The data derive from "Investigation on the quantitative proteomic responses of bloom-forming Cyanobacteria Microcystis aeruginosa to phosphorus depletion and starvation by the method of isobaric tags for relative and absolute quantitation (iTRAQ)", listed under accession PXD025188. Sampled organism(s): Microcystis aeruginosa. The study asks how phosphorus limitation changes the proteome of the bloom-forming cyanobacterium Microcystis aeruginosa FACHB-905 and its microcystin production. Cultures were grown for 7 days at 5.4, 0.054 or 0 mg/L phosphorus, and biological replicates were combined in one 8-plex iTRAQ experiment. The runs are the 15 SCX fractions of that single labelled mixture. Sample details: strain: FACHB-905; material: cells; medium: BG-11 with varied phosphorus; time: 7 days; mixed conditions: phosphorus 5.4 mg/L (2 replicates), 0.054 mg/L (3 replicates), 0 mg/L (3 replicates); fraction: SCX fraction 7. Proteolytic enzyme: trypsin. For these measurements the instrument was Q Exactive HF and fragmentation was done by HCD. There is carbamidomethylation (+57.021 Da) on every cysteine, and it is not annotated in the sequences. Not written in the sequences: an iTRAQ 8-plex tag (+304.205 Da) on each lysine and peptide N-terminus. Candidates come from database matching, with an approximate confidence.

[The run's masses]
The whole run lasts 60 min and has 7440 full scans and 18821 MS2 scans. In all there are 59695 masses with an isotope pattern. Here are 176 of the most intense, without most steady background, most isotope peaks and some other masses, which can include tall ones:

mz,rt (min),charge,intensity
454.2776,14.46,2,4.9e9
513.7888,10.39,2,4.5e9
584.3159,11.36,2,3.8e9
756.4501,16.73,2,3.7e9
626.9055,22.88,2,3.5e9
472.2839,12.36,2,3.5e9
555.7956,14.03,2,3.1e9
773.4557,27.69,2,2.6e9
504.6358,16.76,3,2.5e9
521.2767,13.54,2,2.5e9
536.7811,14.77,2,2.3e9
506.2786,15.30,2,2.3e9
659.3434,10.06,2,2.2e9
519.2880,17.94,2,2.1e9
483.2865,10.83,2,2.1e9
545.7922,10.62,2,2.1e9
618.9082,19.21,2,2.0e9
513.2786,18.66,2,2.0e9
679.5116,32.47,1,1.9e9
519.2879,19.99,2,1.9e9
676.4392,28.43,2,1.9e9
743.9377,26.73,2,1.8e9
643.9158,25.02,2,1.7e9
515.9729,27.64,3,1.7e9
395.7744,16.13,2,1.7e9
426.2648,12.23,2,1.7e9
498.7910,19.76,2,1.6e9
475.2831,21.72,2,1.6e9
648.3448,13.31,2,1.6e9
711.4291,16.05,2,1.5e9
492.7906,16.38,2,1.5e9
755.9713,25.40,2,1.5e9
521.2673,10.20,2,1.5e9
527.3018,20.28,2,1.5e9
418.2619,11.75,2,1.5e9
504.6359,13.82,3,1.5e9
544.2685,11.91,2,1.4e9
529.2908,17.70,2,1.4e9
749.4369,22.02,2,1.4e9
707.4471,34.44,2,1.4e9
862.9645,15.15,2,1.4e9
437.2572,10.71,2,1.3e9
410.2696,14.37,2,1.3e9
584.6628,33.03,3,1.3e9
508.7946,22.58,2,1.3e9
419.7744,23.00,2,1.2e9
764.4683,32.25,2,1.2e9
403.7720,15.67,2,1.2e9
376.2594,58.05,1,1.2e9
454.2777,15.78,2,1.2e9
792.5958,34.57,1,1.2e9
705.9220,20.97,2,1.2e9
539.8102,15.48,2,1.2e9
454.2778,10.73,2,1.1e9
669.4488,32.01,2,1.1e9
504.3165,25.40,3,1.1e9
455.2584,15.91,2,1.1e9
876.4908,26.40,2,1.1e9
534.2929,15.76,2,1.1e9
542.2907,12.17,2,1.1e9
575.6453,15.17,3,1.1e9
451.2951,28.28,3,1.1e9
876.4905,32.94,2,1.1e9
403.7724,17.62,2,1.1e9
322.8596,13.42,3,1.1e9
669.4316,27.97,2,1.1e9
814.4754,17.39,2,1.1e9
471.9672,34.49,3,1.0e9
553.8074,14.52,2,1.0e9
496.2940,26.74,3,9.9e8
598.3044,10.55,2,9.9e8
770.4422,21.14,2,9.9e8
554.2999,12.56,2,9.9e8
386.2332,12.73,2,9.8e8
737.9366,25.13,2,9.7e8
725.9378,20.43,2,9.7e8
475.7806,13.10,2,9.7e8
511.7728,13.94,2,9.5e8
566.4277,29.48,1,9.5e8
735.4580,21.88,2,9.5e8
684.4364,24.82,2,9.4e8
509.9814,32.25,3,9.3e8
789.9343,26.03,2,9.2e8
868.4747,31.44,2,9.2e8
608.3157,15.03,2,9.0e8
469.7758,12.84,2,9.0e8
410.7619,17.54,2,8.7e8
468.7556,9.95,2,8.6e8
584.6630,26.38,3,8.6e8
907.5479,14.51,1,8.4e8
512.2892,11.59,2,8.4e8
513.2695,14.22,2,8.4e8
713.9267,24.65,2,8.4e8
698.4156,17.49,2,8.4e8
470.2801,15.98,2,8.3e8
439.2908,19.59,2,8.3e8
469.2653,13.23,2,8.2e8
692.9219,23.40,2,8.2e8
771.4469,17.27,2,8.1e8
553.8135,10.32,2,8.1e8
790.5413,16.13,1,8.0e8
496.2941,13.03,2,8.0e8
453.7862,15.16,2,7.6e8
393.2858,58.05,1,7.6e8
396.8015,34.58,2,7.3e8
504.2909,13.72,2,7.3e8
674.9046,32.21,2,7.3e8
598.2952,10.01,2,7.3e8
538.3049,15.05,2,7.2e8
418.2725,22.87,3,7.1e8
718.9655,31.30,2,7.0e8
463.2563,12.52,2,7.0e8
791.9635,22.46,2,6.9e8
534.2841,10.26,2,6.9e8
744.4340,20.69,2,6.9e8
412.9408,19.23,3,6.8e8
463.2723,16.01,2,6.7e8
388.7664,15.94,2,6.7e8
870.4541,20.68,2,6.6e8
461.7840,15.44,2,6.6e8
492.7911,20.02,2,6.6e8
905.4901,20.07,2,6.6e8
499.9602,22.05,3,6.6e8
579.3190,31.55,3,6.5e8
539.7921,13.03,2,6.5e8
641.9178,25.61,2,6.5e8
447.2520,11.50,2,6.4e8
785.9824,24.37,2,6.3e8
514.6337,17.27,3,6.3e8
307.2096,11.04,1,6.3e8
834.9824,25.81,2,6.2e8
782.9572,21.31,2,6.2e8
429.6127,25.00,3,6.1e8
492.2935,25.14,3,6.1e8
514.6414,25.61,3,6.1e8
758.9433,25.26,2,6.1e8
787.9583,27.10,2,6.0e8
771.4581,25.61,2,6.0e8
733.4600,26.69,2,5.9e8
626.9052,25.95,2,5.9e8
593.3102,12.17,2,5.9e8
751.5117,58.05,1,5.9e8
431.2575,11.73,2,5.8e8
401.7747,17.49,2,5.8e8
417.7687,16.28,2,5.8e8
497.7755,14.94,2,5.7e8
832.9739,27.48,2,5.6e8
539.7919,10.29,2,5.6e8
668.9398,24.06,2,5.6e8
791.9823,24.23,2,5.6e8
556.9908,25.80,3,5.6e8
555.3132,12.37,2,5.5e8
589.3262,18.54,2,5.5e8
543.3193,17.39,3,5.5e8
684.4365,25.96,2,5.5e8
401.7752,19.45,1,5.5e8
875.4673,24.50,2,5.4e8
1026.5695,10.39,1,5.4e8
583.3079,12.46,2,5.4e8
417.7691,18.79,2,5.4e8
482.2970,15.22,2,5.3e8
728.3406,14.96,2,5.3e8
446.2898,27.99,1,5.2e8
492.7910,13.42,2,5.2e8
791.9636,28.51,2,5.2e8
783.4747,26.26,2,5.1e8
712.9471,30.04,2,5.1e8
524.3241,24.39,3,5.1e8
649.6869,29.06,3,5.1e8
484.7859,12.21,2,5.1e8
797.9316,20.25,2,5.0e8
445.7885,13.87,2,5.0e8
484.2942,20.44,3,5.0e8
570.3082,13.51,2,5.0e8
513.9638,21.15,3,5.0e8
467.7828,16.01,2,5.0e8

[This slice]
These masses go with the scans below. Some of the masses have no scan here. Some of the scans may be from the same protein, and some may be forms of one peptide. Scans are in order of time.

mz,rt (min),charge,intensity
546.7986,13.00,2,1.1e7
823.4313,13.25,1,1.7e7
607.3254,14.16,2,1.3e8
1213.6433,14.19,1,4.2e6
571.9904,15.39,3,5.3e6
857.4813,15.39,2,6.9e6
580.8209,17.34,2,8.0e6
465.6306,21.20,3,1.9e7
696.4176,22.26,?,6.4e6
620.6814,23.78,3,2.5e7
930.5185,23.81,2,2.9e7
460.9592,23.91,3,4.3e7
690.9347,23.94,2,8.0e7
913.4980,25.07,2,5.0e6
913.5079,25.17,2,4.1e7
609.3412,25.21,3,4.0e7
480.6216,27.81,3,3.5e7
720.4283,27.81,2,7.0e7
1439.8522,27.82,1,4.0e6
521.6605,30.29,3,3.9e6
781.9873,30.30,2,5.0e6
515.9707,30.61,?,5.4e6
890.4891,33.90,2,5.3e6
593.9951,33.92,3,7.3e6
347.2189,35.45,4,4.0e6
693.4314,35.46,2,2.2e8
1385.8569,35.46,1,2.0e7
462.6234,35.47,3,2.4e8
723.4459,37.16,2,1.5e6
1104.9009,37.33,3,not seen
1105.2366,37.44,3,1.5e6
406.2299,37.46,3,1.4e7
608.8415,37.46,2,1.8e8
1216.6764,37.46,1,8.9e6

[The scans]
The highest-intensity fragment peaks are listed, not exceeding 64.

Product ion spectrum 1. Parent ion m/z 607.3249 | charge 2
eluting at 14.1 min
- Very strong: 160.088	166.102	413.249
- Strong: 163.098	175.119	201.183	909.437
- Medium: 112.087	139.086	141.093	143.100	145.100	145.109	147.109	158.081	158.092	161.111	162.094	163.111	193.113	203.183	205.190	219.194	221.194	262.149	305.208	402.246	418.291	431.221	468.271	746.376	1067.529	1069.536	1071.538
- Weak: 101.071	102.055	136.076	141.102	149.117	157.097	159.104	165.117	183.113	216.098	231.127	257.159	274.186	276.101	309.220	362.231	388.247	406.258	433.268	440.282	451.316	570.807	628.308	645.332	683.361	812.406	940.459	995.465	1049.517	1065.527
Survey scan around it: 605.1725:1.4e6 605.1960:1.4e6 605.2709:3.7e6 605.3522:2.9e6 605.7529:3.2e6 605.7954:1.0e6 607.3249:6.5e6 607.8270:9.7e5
Interpretation: YTNEQVR (prob. 90%)
Protein: Mo-dependent nitrogenase-like (MAE_18160, B0JWF8)
Peak annotations: 101.071 Q immonium, 102.055 E immonium, 112.087 R-17 immonium, 136.076 Y immonium, 158.092 y1-17, 175.119 y1, 257.159 y2-17, 274.186 y2, 402.246 y3, 440.282 a1, 468.271 b1, 628.308 y5-17, 645.332 y5, 683.361 b3, 746.376 y6, 812.406 b4, 940.459 b5

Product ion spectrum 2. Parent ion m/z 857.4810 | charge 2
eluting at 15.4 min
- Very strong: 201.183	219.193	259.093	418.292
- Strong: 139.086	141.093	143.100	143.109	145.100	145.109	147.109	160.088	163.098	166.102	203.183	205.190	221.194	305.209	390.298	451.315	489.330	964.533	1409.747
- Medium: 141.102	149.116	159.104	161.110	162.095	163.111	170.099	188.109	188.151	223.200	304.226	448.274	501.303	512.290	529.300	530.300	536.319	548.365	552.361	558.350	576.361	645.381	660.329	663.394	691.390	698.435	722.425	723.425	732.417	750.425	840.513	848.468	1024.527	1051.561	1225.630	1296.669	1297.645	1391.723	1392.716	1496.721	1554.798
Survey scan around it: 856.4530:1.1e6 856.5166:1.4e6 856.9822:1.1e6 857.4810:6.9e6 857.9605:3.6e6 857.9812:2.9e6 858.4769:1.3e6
Interpretation: IASSSPGSGNTK (prob. 99%)
Protein: Type II restriction endonuclease like (MAE_51370, B0JX72)
Peak annotations: 305.209 cleaved tag, 390.298 a1, 418.292 b1, 451.315 y1, 489.330 b2, 548.365 a3, 552.361 y2, 558.350 b3-18, 576.361 b3, 645.381 b4-18, 663.394 b4, 722.425 a5, 723.425 y4, 732.417 b5-18, 750.425 b5, 848.468 precursor-18^2, 964.533 y7, 1051.561 y8, 1225.630 y10, 1296.669 y11

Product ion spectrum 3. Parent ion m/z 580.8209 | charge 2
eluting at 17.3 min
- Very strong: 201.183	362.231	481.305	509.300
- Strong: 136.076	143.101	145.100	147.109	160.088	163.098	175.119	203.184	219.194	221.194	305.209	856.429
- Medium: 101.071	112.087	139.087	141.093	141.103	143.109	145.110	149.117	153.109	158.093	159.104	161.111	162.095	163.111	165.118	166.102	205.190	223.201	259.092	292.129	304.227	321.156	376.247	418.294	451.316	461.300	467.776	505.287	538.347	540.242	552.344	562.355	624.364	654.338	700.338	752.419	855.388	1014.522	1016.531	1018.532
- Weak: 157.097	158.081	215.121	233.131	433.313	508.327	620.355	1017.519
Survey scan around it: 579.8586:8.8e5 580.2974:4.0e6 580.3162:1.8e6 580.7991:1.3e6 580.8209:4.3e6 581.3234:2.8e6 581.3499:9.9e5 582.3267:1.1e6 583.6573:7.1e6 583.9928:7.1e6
Interpretation: GVYQAYR (prob. 95%)
Protein: Probable glycosyl transferase (MAE_49130, B0JVZ2)
Peak annotations: 101.071 Q immonium, 112.087 R-17 immonium, 136.076 Y immonium, 158.093 y1-17, 175.119 y1, 305.209 cleaved tag, 321.156 y2-17, 362.231 b1, 461.300 b2, 624.364 b3, 700.338 y5, 752.419 b4

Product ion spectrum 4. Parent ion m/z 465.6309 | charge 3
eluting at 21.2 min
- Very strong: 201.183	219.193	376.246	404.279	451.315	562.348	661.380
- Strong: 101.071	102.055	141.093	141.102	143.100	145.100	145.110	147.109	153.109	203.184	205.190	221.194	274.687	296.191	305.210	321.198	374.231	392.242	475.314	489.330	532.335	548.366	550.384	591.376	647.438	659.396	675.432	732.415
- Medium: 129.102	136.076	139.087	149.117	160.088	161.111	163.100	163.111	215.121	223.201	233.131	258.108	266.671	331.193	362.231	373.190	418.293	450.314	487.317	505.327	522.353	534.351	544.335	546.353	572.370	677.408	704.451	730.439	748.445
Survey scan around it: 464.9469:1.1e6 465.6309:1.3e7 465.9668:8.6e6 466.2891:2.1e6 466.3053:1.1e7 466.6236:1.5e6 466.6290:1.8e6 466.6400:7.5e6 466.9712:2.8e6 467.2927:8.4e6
Interpretation: ALTSAVPK (prob. 90%)
Protein: glutamate decarboxylase (MAE_41860, B0JS50)
Peak annotations: 274.687 y2^2, 305.210 cleaved tag, 376.246 b1, 451.315 y1, 489.330 b2, 548.366 y2, 572.370 b3-18, 647.438 y3, 659.396 b4-18, 677.408 b4, 730.439 b5-18, 748.445 b5

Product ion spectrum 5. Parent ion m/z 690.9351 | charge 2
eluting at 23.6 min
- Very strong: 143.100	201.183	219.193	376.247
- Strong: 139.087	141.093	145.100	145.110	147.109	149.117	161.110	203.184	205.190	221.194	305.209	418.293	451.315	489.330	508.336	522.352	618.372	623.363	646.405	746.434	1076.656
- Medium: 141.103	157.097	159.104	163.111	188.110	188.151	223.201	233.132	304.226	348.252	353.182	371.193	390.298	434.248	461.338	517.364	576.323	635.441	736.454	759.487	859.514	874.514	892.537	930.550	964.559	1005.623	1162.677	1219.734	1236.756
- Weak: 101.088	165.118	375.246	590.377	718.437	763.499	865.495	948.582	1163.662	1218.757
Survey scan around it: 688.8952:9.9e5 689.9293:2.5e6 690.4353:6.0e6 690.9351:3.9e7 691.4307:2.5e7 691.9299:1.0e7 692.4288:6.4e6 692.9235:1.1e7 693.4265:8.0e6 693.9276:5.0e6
Interpretation: AIEQLAK (prob. 99%)
Protein: DUF1499 domain-containing protein (MAE_06610, B0JPH2)
Peak annotations: 305.209 cleaved tag, 348.252 a1, 353.182 IEQ-18 internal, 371.193 IEQ internal, 376.247 b1, 451.315 y1, 461.338 a2, 489.330 b2, 522.352 y2, 590.377 a3, 618.372 b3, 635.441 y3, 718.437 a4, 746.434 b4, 763.499 y4, 859.514 b5, 874.514 y5-18, 892.537 y5, 930.550 b6, 1005.623 y6

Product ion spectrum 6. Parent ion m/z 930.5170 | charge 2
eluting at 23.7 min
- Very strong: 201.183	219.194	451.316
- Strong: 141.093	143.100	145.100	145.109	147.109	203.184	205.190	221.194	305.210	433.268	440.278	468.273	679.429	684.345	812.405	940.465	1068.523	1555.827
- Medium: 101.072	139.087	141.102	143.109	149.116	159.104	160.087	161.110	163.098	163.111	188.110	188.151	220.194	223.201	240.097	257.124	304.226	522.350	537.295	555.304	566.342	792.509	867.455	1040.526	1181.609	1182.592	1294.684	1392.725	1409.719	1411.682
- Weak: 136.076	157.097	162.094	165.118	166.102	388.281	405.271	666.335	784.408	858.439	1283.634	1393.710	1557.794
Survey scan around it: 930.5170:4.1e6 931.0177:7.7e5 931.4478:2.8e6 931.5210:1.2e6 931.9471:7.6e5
Interpretation: YSEQQQLLDK (prob. 99%)
Protein: ATPase GET3 (get3, B0JPL9)
Peak annotations: 101.072 Q immonium, 136.076 Y immonium, 305.210 cleaved tag, 440.278 a1, 451.316 y1, 468.273 b1, 537.295 b2-18, 555.304 b2, 566.342 y2, 666.335 b3-18, 679.429 y3, 684.345 b3, 784.408 a4, 792.509 y4, 812.405 b4, 940.465 b5, 1040.526 a6, 1068.523 b6, 1181.609 b7, 1294.684 b8, 1409.719 b9

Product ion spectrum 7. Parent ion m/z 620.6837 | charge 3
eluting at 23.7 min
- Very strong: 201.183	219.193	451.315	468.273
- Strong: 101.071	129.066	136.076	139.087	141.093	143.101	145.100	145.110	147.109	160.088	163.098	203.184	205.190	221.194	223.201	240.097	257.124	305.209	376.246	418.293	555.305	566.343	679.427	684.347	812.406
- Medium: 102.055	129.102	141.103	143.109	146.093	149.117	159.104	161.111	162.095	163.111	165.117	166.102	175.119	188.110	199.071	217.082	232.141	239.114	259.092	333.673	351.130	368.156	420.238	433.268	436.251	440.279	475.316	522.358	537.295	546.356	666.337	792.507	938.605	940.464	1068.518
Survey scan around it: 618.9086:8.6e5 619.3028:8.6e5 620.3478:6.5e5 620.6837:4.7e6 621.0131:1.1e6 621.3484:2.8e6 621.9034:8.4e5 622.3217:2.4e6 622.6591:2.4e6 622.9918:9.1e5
Same neutral mass as scan 6, in a different charge state and at about the same time. Shared peaks include scan 6's b3, b4, b5, b6, y1, y2, y3 and y4.
Interpretation: YSEQQQLLDK (prob. 99%)
Protein: ATPase GET3 (get3, B0JPL9)
Peak annotations: 101.071 Q immonium, 102.055 E immonium, 136.076 Y immonium, 305.209 cleaved tag, 440.279 a1, 451.315 y1, 468.273 b1, 537.295 b2-18, 555.305 b2, 566.343 y2, 666.337 b3-18, 679.427 y3, 684.347 b3, 792.507 y4, 812.406 b4, 940.464 b5, 1068.518 b6

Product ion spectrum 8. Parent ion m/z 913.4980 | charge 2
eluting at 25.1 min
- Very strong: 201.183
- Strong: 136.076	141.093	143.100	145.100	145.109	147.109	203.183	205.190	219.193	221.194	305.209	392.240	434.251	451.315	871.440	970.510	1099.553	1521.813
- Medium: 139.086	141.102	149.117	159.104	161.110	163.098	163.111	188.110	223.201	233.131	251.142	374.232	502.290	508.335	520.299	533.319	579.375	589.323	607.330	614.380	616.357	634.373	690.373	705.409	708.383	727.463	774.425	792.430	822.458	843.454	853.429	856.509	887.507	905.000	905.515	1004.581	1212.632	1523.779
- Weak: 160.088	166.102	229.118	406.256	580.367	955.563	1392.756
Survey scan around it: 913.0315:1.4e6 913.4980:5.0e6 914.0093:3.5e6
Interpretation: SQSTYVELYK (prob. 90%)
Protein: Heat shock protein 90 (htpG, B0JQV2)
Peak annotations: 136.076 Y immonium, 305.209 cleaved tag, 392.240 b1, 451.315 y1, 502.290 b2-18, 520.299 b2, 589.323 b3-18, 607.330 b3, 614.380 y2, 690.373 b4-18, 708.383 b4, 727.463 y3, 853.429 b5-18, 856.509 y4, 871.440 b5, 905.000 precursor-17^2, 955.563 y5, 970.510 b6, 1099.553 b7, 1212.632 b8

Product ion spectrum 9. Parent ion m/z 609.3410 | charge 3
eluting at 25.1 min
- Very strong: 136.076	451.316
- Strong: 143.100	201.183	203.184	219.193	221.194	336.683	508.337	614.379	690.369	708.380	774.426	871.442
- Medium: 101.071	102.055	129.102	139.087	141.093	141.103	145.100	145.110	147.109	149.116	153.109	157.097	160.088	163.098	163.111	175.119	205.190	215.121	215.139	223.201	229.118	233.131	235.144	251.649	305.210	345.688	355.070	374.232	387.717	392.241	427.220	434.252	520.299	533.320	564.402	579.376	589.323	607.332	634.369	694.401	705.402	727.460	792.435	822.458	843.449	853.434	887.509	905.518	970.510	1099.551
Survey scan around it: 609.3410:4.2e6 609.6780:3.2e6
Same neutral mass as scan 8, in a different charge state and at about the same time. Recurring here: scan 8's b3, b4, b5, b6, b7, y1, y2 and y3.
Interpretation: SQSTYVELYK (prob. 99%)
Protein: Heat shock protein 90 (htpG, B0JQV2)
Peak annotations: 101.071 Q immonium, 102.055 E immonium, 136.076 Y immonium, 305.210 cleaved tag, 392.241 b1, 451.316 y1, 520.299 b2, 589.323 b3-18, 607.332 b3, 614.379 y2, 690.369 b4-18, 708.380 b4, 727.460 y3, 843.449 a5, 853.434 b5-18, 871.442 b5, 970.510 b6, 1099.551 b7

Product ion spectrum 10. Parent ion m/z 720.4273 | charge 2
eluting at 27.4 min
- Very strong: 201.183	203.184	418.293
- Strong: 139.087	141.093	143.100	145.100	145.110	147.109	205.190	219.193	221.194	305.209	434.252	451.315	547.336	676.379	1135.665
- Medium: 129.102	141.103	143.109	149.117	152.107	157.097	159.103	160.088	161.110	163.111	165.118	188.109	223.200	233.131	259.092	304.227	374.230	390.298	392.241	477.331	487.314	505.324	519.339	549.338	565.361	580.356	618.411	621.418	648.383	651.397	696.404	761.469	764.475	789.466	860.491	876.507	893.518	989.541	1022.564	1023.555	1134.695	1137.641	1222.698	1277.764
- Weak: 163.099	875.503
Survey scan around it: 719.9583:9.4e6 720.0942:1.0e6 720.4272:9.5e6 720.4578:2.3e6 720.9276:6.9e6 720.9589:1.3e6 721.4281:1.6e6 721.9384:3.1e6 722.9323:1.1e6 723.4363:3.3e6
Interpretation: IEELAEK (prob. 90%)
Protein: Citrate synthase (MAE_05230, B0JP34)
Peak annotations: 305.209 cleaved tag, 374.230 y4-17^2, 390.298 a1, 418.293 b1, 451.315 y1, 519.339 a2, 547.336 b2, 580.356 y2, 648.383 a3, 651.397 y3, 676.379 b3, 761.469 a4, 764.475 y4, 789.466 b4, 860.491 b5, 875.503 y5-18, 893.518 y5, 989.541 b6, 1022.564 y6

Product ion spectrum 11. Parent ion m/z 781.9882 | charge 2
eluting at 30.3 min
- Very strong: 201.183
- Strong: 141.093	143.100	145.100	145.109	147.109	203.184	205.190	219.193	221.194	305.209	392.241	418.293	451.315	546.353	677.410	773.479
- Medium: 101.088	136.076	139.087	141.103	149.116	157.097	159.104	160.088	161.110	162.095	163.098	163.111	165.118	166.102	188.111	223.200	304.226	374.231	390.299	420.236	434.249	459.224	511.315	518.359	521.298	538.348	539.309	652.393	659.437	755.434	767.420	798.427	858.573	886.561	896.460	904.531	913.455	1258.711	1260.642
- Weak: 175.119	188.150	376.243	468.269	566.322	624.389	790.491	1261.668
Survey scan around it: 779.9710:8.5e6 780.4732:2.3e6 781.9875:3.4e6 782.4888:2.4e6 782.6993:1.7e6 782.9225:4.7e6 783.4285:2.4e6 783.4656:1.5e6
Interpretation: LQINLPEK (prob. 98%)
Protein: Organic solvent tolerance protein OstA (MAE_51220, B0JX57)
Peak annotations: 305.209 cleaved tag, 390.299 a1, 418.293 b1, 451.315 y1, 518.359 a2, 546.353 b2, 659.437 b3, 677.410 y3, 773.479 b4, 790.491 y4, 886.561 b5, 904.531 y5

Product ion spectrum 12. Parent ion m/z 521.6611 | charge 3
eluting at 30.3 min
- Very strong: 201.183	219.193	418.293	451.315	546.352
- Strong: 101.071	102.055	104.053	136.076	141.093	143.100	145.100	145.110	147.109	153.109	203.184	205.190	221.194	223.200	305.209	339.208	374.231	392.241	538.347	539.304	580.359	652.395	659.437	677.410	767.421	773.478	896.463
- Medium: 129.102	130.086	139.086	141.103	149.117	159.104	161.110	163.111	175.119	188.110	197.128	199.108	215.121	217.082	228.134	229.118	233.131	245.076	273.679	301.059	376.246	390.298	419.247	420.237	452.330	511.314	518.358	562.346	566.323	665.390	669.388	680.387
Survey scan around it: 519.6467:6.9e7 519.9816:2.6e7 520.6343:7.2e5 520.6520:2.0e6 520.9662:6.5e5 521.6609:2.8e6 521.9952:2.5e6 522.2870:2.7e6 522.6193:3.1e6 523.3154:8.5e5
Same neutral mass as scan 11, at another charge and at about the same time. Recurring here: that scan's b1, b2, b3, b4, y1 and y3.
Interpretation: LQINLPEK (prob. 99%)
Protein: Organic solvent tolerance protein OstA (MAE_51220, B0JX57)
Peak annotations: 101.071 Q immonium, 102.055 E immonium, 305.209 cleaved tag, 339.208 y3^2, 390.298 a1, 418.293 b1, 451.315 y1, 518.358 a2, 546.352 b2, 562.346 y2-18, 580.359 y2, 659.437 b3, 677.410 y3, 773.478 b4

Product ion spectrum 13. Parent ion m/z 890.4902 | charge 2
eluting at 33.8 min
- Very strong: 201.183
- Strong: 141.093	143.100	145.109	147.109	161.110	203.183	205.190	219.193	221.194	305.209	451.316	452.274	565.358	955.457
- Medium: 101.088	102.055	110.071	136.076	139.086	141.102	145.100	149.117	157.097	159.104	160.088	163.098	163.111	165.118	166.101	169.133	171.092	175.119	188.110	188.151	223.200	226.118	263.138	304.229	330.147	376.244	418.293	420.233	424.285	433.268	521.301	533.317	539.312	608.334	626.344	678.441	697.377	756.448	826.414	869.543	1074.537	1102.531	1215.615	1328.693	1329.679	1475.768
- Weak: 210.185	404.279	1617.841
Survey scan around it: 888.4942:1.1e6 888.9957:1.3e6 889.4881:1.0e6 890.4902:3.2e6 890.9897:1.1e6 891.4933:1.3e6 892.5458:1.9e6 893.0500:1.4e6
Interpretation: FSSAEEFINK (prob. 99%)
Protein: Heat shock protein 90 (htpG, B0JQV2)
Peak annotations: 102.055 E immonium, 305.209 cleaved tag, 424.285 a1, 451.316 y1, 452.274 b1, 521.301 b2-18, 539.312 b2, 565.358 y2, 608.334 b3-18, 626.344 b3, 678.441 y3, 697.377 b4, 826.414 b5, 955.457 b6, 1074.537 a7, 1102.531 b7, 1215.615 b8, 1328.693 y9

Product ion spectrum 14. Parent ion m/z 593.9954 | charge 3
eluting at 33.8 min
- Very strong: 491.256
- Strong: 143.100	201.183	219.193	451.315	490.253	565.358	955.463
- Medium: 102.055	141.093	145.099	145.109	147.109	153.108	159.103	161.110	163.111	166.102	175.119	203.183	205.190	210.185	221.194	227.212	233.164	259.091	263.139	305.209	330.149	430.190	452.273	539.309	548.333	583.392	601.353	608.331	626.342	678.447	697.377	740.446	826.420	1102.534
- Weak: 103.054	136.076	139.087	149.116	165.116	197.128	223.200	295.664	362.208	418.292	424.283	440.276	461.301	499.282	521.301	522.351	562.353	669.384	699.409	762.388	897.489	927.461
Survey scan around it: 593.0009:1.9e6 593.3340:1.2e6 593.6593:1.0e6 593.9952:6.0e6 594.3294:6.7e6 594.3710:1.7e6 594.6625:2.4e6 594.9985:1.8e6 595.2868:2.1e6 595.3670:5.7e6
Same neutral mass as scan 13, in a different charge state and at about the same time. Recurring here: that scan's b3, b4, b5, b6, b7, y1, y2 and y3.
Interpretation: FSSAEEFINK (prob. 99%)
Protein: Heat shock protein 90 (htpG, B0JQV2)
Peak annotations: 102.055 E immonium, 305.209 cleaved tag, 424.283 a1, 451.315 y1, 521.301 b2-18, 539.309 b2, 548.333 y2-17, 565.358 y2, 608.331 b3-18, 626.342 b3, 669.384 a4, 678.447 y3, 697.377 b4, 826.420 b5, 927.461 a6, 955.463 b6, 1102.534 b7

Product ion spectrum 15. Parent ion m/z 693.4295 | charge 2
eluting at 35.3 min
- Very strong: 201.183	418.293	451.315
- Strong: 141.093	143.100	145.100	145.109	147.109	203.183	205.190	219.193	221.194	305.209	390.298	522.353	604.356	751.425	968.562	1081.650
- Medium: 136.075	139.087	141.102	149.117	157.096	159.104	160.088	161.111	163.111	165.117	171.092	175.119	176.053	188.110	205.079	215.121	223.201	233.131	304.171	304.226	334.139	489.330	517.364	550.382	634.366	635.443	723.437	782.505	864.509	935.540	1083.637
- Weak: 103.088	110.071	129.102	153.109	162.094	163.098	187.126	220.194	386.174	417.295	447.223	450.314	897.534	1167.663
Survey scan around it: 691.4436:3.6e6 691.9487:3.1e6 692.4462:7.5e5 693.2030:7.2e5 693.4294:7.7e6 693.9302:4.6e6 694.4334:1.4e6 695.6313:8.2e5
Interpretation: IADFIAK (prob. 99%)
Protein: Heat shock protein 90 (htpG, B0JQV2)
Peak annotations: 305.209 cleaved tag, 334.139 ADF internal, 390.298 a1, 418.293 b1, 447.223 ADFI internal, 451.315 y1, 489.330 b2, 522.353 y2, 604.356 b3, 635.443 y3, 751.425 b4, 782.505 y4, 864.509 b5, 897.534 y5, 935.540 b6, 968.562 y6

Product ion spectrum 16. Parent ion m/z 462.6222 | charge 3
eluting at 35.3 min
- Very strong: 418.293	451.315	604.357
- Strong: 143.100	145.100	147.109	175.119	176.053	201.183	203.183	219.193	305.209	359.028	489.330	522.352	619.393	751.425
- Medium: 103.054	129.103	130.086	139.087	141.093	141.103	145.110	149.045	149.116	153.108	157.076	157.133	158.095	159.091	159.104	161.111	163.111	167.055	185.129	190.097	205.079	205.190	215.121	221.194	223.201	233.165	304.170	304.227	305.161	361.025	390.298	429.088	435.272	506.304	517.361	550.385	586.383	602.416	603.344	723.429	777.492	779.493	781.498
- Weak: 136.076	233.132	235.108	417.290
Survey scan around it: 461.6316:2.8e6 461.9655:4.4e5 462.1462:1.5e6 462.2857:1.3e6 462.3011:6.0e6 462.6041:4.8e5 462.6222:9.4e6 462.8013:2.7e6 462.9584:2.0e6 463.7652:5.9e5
Same neutral mass as scan 15, in a different charge state and at about the same time. The peaks in common include scan 15's b1, b2, b3, b4, y1 and y2.
Interpretation: IADFIAK (prob. 99%)
Protein: Heat shock protein 90 (htpG, B0JQV2)
Peak annotations: 305.209 cleaved tag, 390.298 a1, 418.293 b1, 451.315 y1, 489.330 b2, 522.352 y2, 604.357 b3, 723.429 a4, 751.425 b4

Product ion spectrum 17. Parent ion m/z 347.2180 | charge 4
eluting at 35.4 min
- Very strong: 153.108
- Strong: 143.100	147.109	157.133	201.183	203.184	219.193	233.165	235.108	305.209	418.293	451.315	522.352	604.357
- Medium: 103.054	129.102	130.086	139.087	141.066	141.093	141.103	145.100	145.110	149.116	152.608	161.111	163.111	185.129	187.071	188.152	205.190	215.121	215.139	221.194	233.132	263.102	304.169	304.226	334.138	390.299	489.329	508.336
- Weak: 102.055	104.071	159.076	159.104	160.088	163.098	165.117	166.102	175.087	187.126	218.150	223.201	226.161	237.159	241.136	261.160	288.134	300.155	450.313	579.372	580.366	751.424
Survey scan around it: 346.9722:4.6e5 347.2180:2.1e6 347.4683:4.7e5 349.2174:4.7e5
Same neutral mass as scan 15, at another charge and at about the same time. Recurring here: that scan's b1, b2, b3, b4, y1 and y2.
Interpretation: IADFIAK (prob. 99%)
Protein: Heat shock protein 90 (htpG, B0JQV2)
Peak annotations: 226.161 y1^2, 305.209 cleaved tag, 334.138 ADF internal, 390.299 a1, 418.293 b1, 451.315 y1, 489.329 b2, 522.352 y2, 604.357 b3, 751.424 b4

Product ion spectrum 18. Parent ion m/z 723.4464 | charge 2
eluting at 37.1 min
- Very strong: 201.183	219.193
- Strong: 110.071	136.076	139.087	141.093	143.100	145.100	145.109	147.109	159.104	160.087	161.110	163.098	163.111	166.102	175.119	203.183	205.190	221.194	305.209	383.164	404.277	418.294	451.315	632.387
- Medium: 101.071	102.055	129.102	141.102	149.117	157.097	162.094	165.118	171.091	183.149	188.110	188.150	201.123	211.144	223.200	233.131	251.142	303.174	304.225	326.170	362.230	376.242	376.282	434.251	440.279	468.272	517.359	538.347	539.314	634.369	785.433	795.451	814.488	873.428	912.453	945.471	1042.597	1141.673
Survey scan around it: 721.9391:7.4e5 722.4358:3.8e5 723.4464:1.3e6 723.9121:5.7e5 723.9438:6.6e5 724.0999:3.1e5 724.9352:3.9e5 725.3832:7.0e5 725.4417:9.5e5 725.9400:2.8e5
Interpretation: VLDYLSK (prob. 85%)
Protein: Na+/H+ antiporter (MAE_38000, B0JPP8)
Peak annotations: 136.076 Y immonium, 305.209 cleaved tag, 376.282 a1, 404.277 b1, 451.315 y1, 517.359 b2, 538.347 y2, 632.387 b3, 795.451 b4, 814.488 y4, 1042.597 y6

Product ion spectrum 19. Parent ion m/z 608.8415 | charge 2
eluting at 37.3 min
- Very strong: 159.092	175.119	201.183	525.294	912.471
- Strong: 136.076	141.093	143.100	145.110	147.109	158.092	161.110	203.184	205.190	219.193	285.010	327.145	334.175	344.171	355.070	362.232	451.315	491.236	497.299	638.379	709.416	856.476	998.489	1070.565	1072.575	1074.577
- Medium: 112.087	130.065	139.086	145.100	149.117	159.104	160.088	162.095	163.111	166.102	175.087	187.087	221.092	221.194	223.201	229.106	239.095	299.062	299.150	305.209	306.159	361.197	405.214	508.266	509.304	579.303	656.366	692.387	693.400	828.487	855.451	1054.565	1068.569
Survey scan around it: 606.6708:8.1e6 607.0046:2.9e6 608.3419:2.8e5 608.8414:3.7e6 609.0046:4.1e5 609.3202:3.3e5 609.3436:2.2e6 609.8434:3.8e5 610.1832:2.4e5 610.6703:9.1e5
Interpretation: GYIAFWR (prob. 99%)
Protein: DUF427 domain-containing protein (MAE_06820, B0JPJ3)
Peak annotations: 112.087 R-17 immonium, 136.076 Y immonium, 158.092 y1-17, 159.092 W immonium, 175.119 y1, 305.209 cleaved tag, 344.171 y2-17, 361.197 y2, 362.232 b1, 491.236 y3-17, 497.299 a2, 508.266 y3, 525.294 b2, 579.303 y4, 638.379 b3, 692.387 y5, 709.416 b4, 828.487 a5, 855.451 y6, 856.476 b5

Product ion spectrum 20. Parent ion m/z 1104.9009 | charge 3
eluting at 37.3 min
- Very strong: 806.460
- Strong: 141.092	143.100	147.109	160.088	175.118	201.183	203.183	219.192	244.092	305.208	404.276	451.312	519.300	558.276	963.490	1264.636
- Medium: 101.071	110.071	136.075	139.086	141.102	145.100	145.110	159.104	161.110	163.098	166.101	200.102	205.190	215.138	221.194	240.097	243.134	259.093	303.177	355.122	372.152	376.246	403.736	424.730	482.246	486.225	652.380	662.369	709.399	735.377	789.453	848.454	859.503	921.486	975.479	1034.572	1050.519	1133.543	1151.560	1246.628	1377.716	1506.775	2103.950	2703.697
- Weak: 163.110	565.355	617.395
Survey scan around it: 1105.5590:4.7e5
Interpretation: VDSELDSTLLEQDQASEIIDPGSNK picked at isotope +1 (prob. 90%)
Protein: Heat shock protein 90 (htpG, B0JQV2)
Peak annotations: 101.071 Q immonium, 200.102 QA internal, 215.138 TL internal, 243.134 EL internal, 244.092 QD internal, 305.208 cleaved tag, 403.736 y5^2, 404.276 b1, 451.312 y1, 519.300 b2, 565.355 y2, 652.380 y3, 709.399 y4, 735.377 b4, 806.460 y5, 848.454 b5, 921.486 y6, 963.490 b6, 1034.572 y7, 1050.519 b7, 1133.543 b8-18, 1151.560 b8, 1246.628 b9-18, 1264.636 b9, 1377.716 b10, 1506.775 b11

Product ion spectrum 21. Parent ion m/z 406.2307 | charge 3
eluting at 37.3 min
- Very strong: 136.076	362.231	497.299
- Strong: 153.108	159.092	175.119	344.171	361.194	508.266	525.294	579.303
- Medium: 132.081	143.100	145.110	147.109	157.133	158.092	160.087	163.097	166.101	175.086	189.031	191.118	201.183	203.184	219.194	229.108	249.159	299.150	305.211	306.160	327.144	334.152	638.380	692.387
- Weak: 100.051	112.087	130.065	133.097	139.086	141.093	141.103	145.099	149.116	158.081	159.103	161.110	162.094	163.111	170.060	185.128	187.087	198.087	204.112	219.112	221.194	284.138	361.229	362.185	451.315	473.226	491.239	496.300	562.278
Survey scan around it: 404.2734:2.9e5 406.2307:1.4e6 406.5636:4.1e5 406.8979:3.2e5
Same neutral mass as scan 19, in a different charge state and at about the same time. The peaks in common include scan 19's b1, b2, b3, y1, y2, y3, y4 and y5.
Interpretation: GYIAFWR (prob. 99%)
Protein: DUF427 domain-containing protein (MAE_06820, B0JPJ3)
Peak annotations: 112.087 R-17 immonium, 136.076 Y immonium, 157.133 IA-28 internal, 158.092 y1-17, 159.092 W immonium, 175.119 y1, 185.128 IA internal, 191.118 AF-28 internal, 219.112 AF internal, 305.211 cleaved tag, 306.160 FW-28 internal, 334.152 FW internal, 344.171 y2-17, 361.194 y2, 362.231 b1, 491.239 y3-17, 497.299 a2, 508.266 y3, 525.294 b2, 562.278 y4-17, 579.303 y4, 638.380 b3, 692.387 y5

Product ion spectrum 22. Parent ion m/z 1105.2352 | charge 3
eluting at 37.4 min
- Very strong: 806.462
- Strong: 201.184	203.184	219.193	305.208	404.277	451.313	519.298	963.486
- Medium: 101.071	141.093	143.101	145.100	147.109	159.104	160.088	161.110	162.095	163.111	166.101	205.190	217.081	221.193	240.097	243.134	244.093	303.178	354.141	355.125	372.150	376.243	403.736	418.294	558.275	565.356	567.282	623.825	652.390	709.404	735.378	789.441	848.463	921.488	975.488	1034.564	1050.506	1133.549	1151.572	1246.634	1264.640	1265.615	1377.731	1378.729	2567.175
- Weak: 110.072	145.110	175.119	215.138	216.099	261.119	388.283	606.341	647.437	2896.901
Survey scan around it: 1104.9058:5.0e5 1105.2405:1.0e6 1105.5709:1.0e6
Interpretation: VDSELDSTLLEQDQASEIIDPGSNK picked at isotope +2 (prob. 90%)
Protein: Heat shock protein 90 (htpG, B0JQV2)
Peak annotations: 101.071 Q immonium, 215.138 TL internal, 217.081 SE internal, 243.134 EL internal, 244.093 QD internal, 305.208 cleaved tag, 372.150 QDQ internal, 403.736 y5^2, 404.277 b1, 451.313 y1, 519.298 b2, 565.356 y2, 606.341 b3, 652.390 y3, 709.404 y4, 735.378 b4, 789.441 y5-17, 806.462 y5, 848.463 b5, 921.488 y6, 963.486 b6, 1034.564 y7, 1050.506 b7, 1133.549 b8-18, 1151.572 b8, 1246.634 b9-18, 1264.640 b9, 1377.731 b10, 1378.729 b10 13C

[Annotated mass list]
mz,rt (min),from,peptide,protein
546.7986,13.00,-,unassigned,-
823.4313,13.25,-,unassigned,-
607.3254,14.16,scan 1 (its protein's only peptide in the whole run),YTNEQVR,Mo-dependent nitrogenase-like (B0JWF8) (rests on one peptide)
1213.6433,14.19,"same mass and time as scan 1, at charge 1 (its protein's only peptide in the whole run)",YTNEQVR,Mo-dependent nitrogenase-like (B0JWF8) (rests on one peptide)
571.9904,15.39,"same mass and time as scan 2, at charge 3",IASSSPGSGNTK,Type II restriction endonuclease like (B0JX72)
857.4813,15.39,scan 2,IASSSPGSGNTK,Type II restriction endonuclease like (B0JX72)
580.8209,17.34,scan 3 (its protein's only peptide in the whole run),GVYQAYR,Probable glycosyl transferase (B0JVZ2) (rests on one peptide)
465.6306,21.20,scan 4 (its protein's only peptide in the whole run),ALTSAVPK,glutamate decarboxylase (B0JS50) (rests on one peptide)
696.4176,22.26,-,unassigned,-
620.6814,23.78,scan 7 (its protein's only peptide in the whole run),YSEQQQLLDK,get3 (rests on one peptide)
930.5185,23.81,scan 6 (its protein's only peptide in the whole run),YSEQQQLLDK,get3 (rests on one peptide)
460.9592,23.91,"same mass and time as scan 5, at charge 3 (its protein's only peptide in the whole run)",AIEQLAK,DUF1499 domain-containing protein (B0JPH2) (rests on one peptide)
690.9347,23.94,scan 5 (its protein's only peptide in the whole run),AIEQLAK,DUF1499 domain-containing protein (B0JPH2) (rests on one peptide)
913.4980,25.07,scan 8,SQSTYVELYK,htpG
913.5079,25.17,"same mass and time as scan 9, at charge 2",SQSTYVELYK,htpG
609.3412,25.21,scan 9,SQSTYVELYK,htpG
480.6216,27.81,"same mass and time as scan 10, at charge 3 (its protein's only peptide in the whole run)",IEELAEK,Citrate synthase (B0JP34) (rests on one peptide)
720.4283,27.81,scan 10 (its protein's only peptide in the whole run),IEELAEK,Citrate synthase (B0JP34) (rests on one peptide)
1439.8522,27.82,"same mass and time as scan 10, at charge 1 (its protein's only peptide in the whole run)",IEELAEK,Citrate synthase (B0JP34) (rests on one peptide)
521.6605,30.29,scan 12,LQINLPEK,Organic solvent tolerance protein OstA (B0JX57)
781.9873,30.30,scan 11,LQINLPEK,Organic solvent tolerance protein OstA (B0JX57)
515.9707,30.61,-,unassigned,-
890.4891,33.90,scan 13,FSSAEEFINK,htpG
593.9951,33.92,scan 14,FSSAEEFINK,htpG
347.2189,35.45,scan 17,IADFIAK,htpG
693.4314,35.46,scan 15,IADFIAK,htpG
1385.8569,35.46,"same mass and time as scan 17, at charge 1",IADFIAK,htpG
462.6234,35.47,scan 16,IADFIAK,htpG
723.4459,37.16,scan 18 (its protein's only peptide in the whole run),VLDYLSK,Na+/H+ antiporter (B0JPP8) (rests on one peptide)
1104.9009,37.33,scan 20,VDSELDSTLLEQDQASEIIDPGSNK picked at isotope +1,htpG
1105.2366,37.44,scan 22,VDSELDSTLLEQDQASEIIDPGSNK picked at isotope +2,htpG
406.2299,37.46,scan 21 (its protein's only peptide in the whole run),GYIAFWR,DUF427 domain-containing protein (B0JPJ3) (rests on one peptide)
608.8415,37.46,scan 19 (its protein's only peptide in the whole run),GYIAFWR,DUF427 domain-containing protein (B0JPJ3) (rests on one peptide)
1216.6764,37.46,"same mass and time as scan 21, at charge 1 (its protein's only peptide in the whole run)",GYIAFWR,DUF427 domain-containing protein (B0JPJ3) (rests on one peptide)

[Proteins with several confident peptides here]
- Scans 8, 9, 13, 14, 15, 16, 17, 20 and 22: 4 peptides of Heat shock protein 90 (htpG, B0JQV2). These scans cover residues 98-107, 328-334, 448-457 and 491-515 of its 657 residues.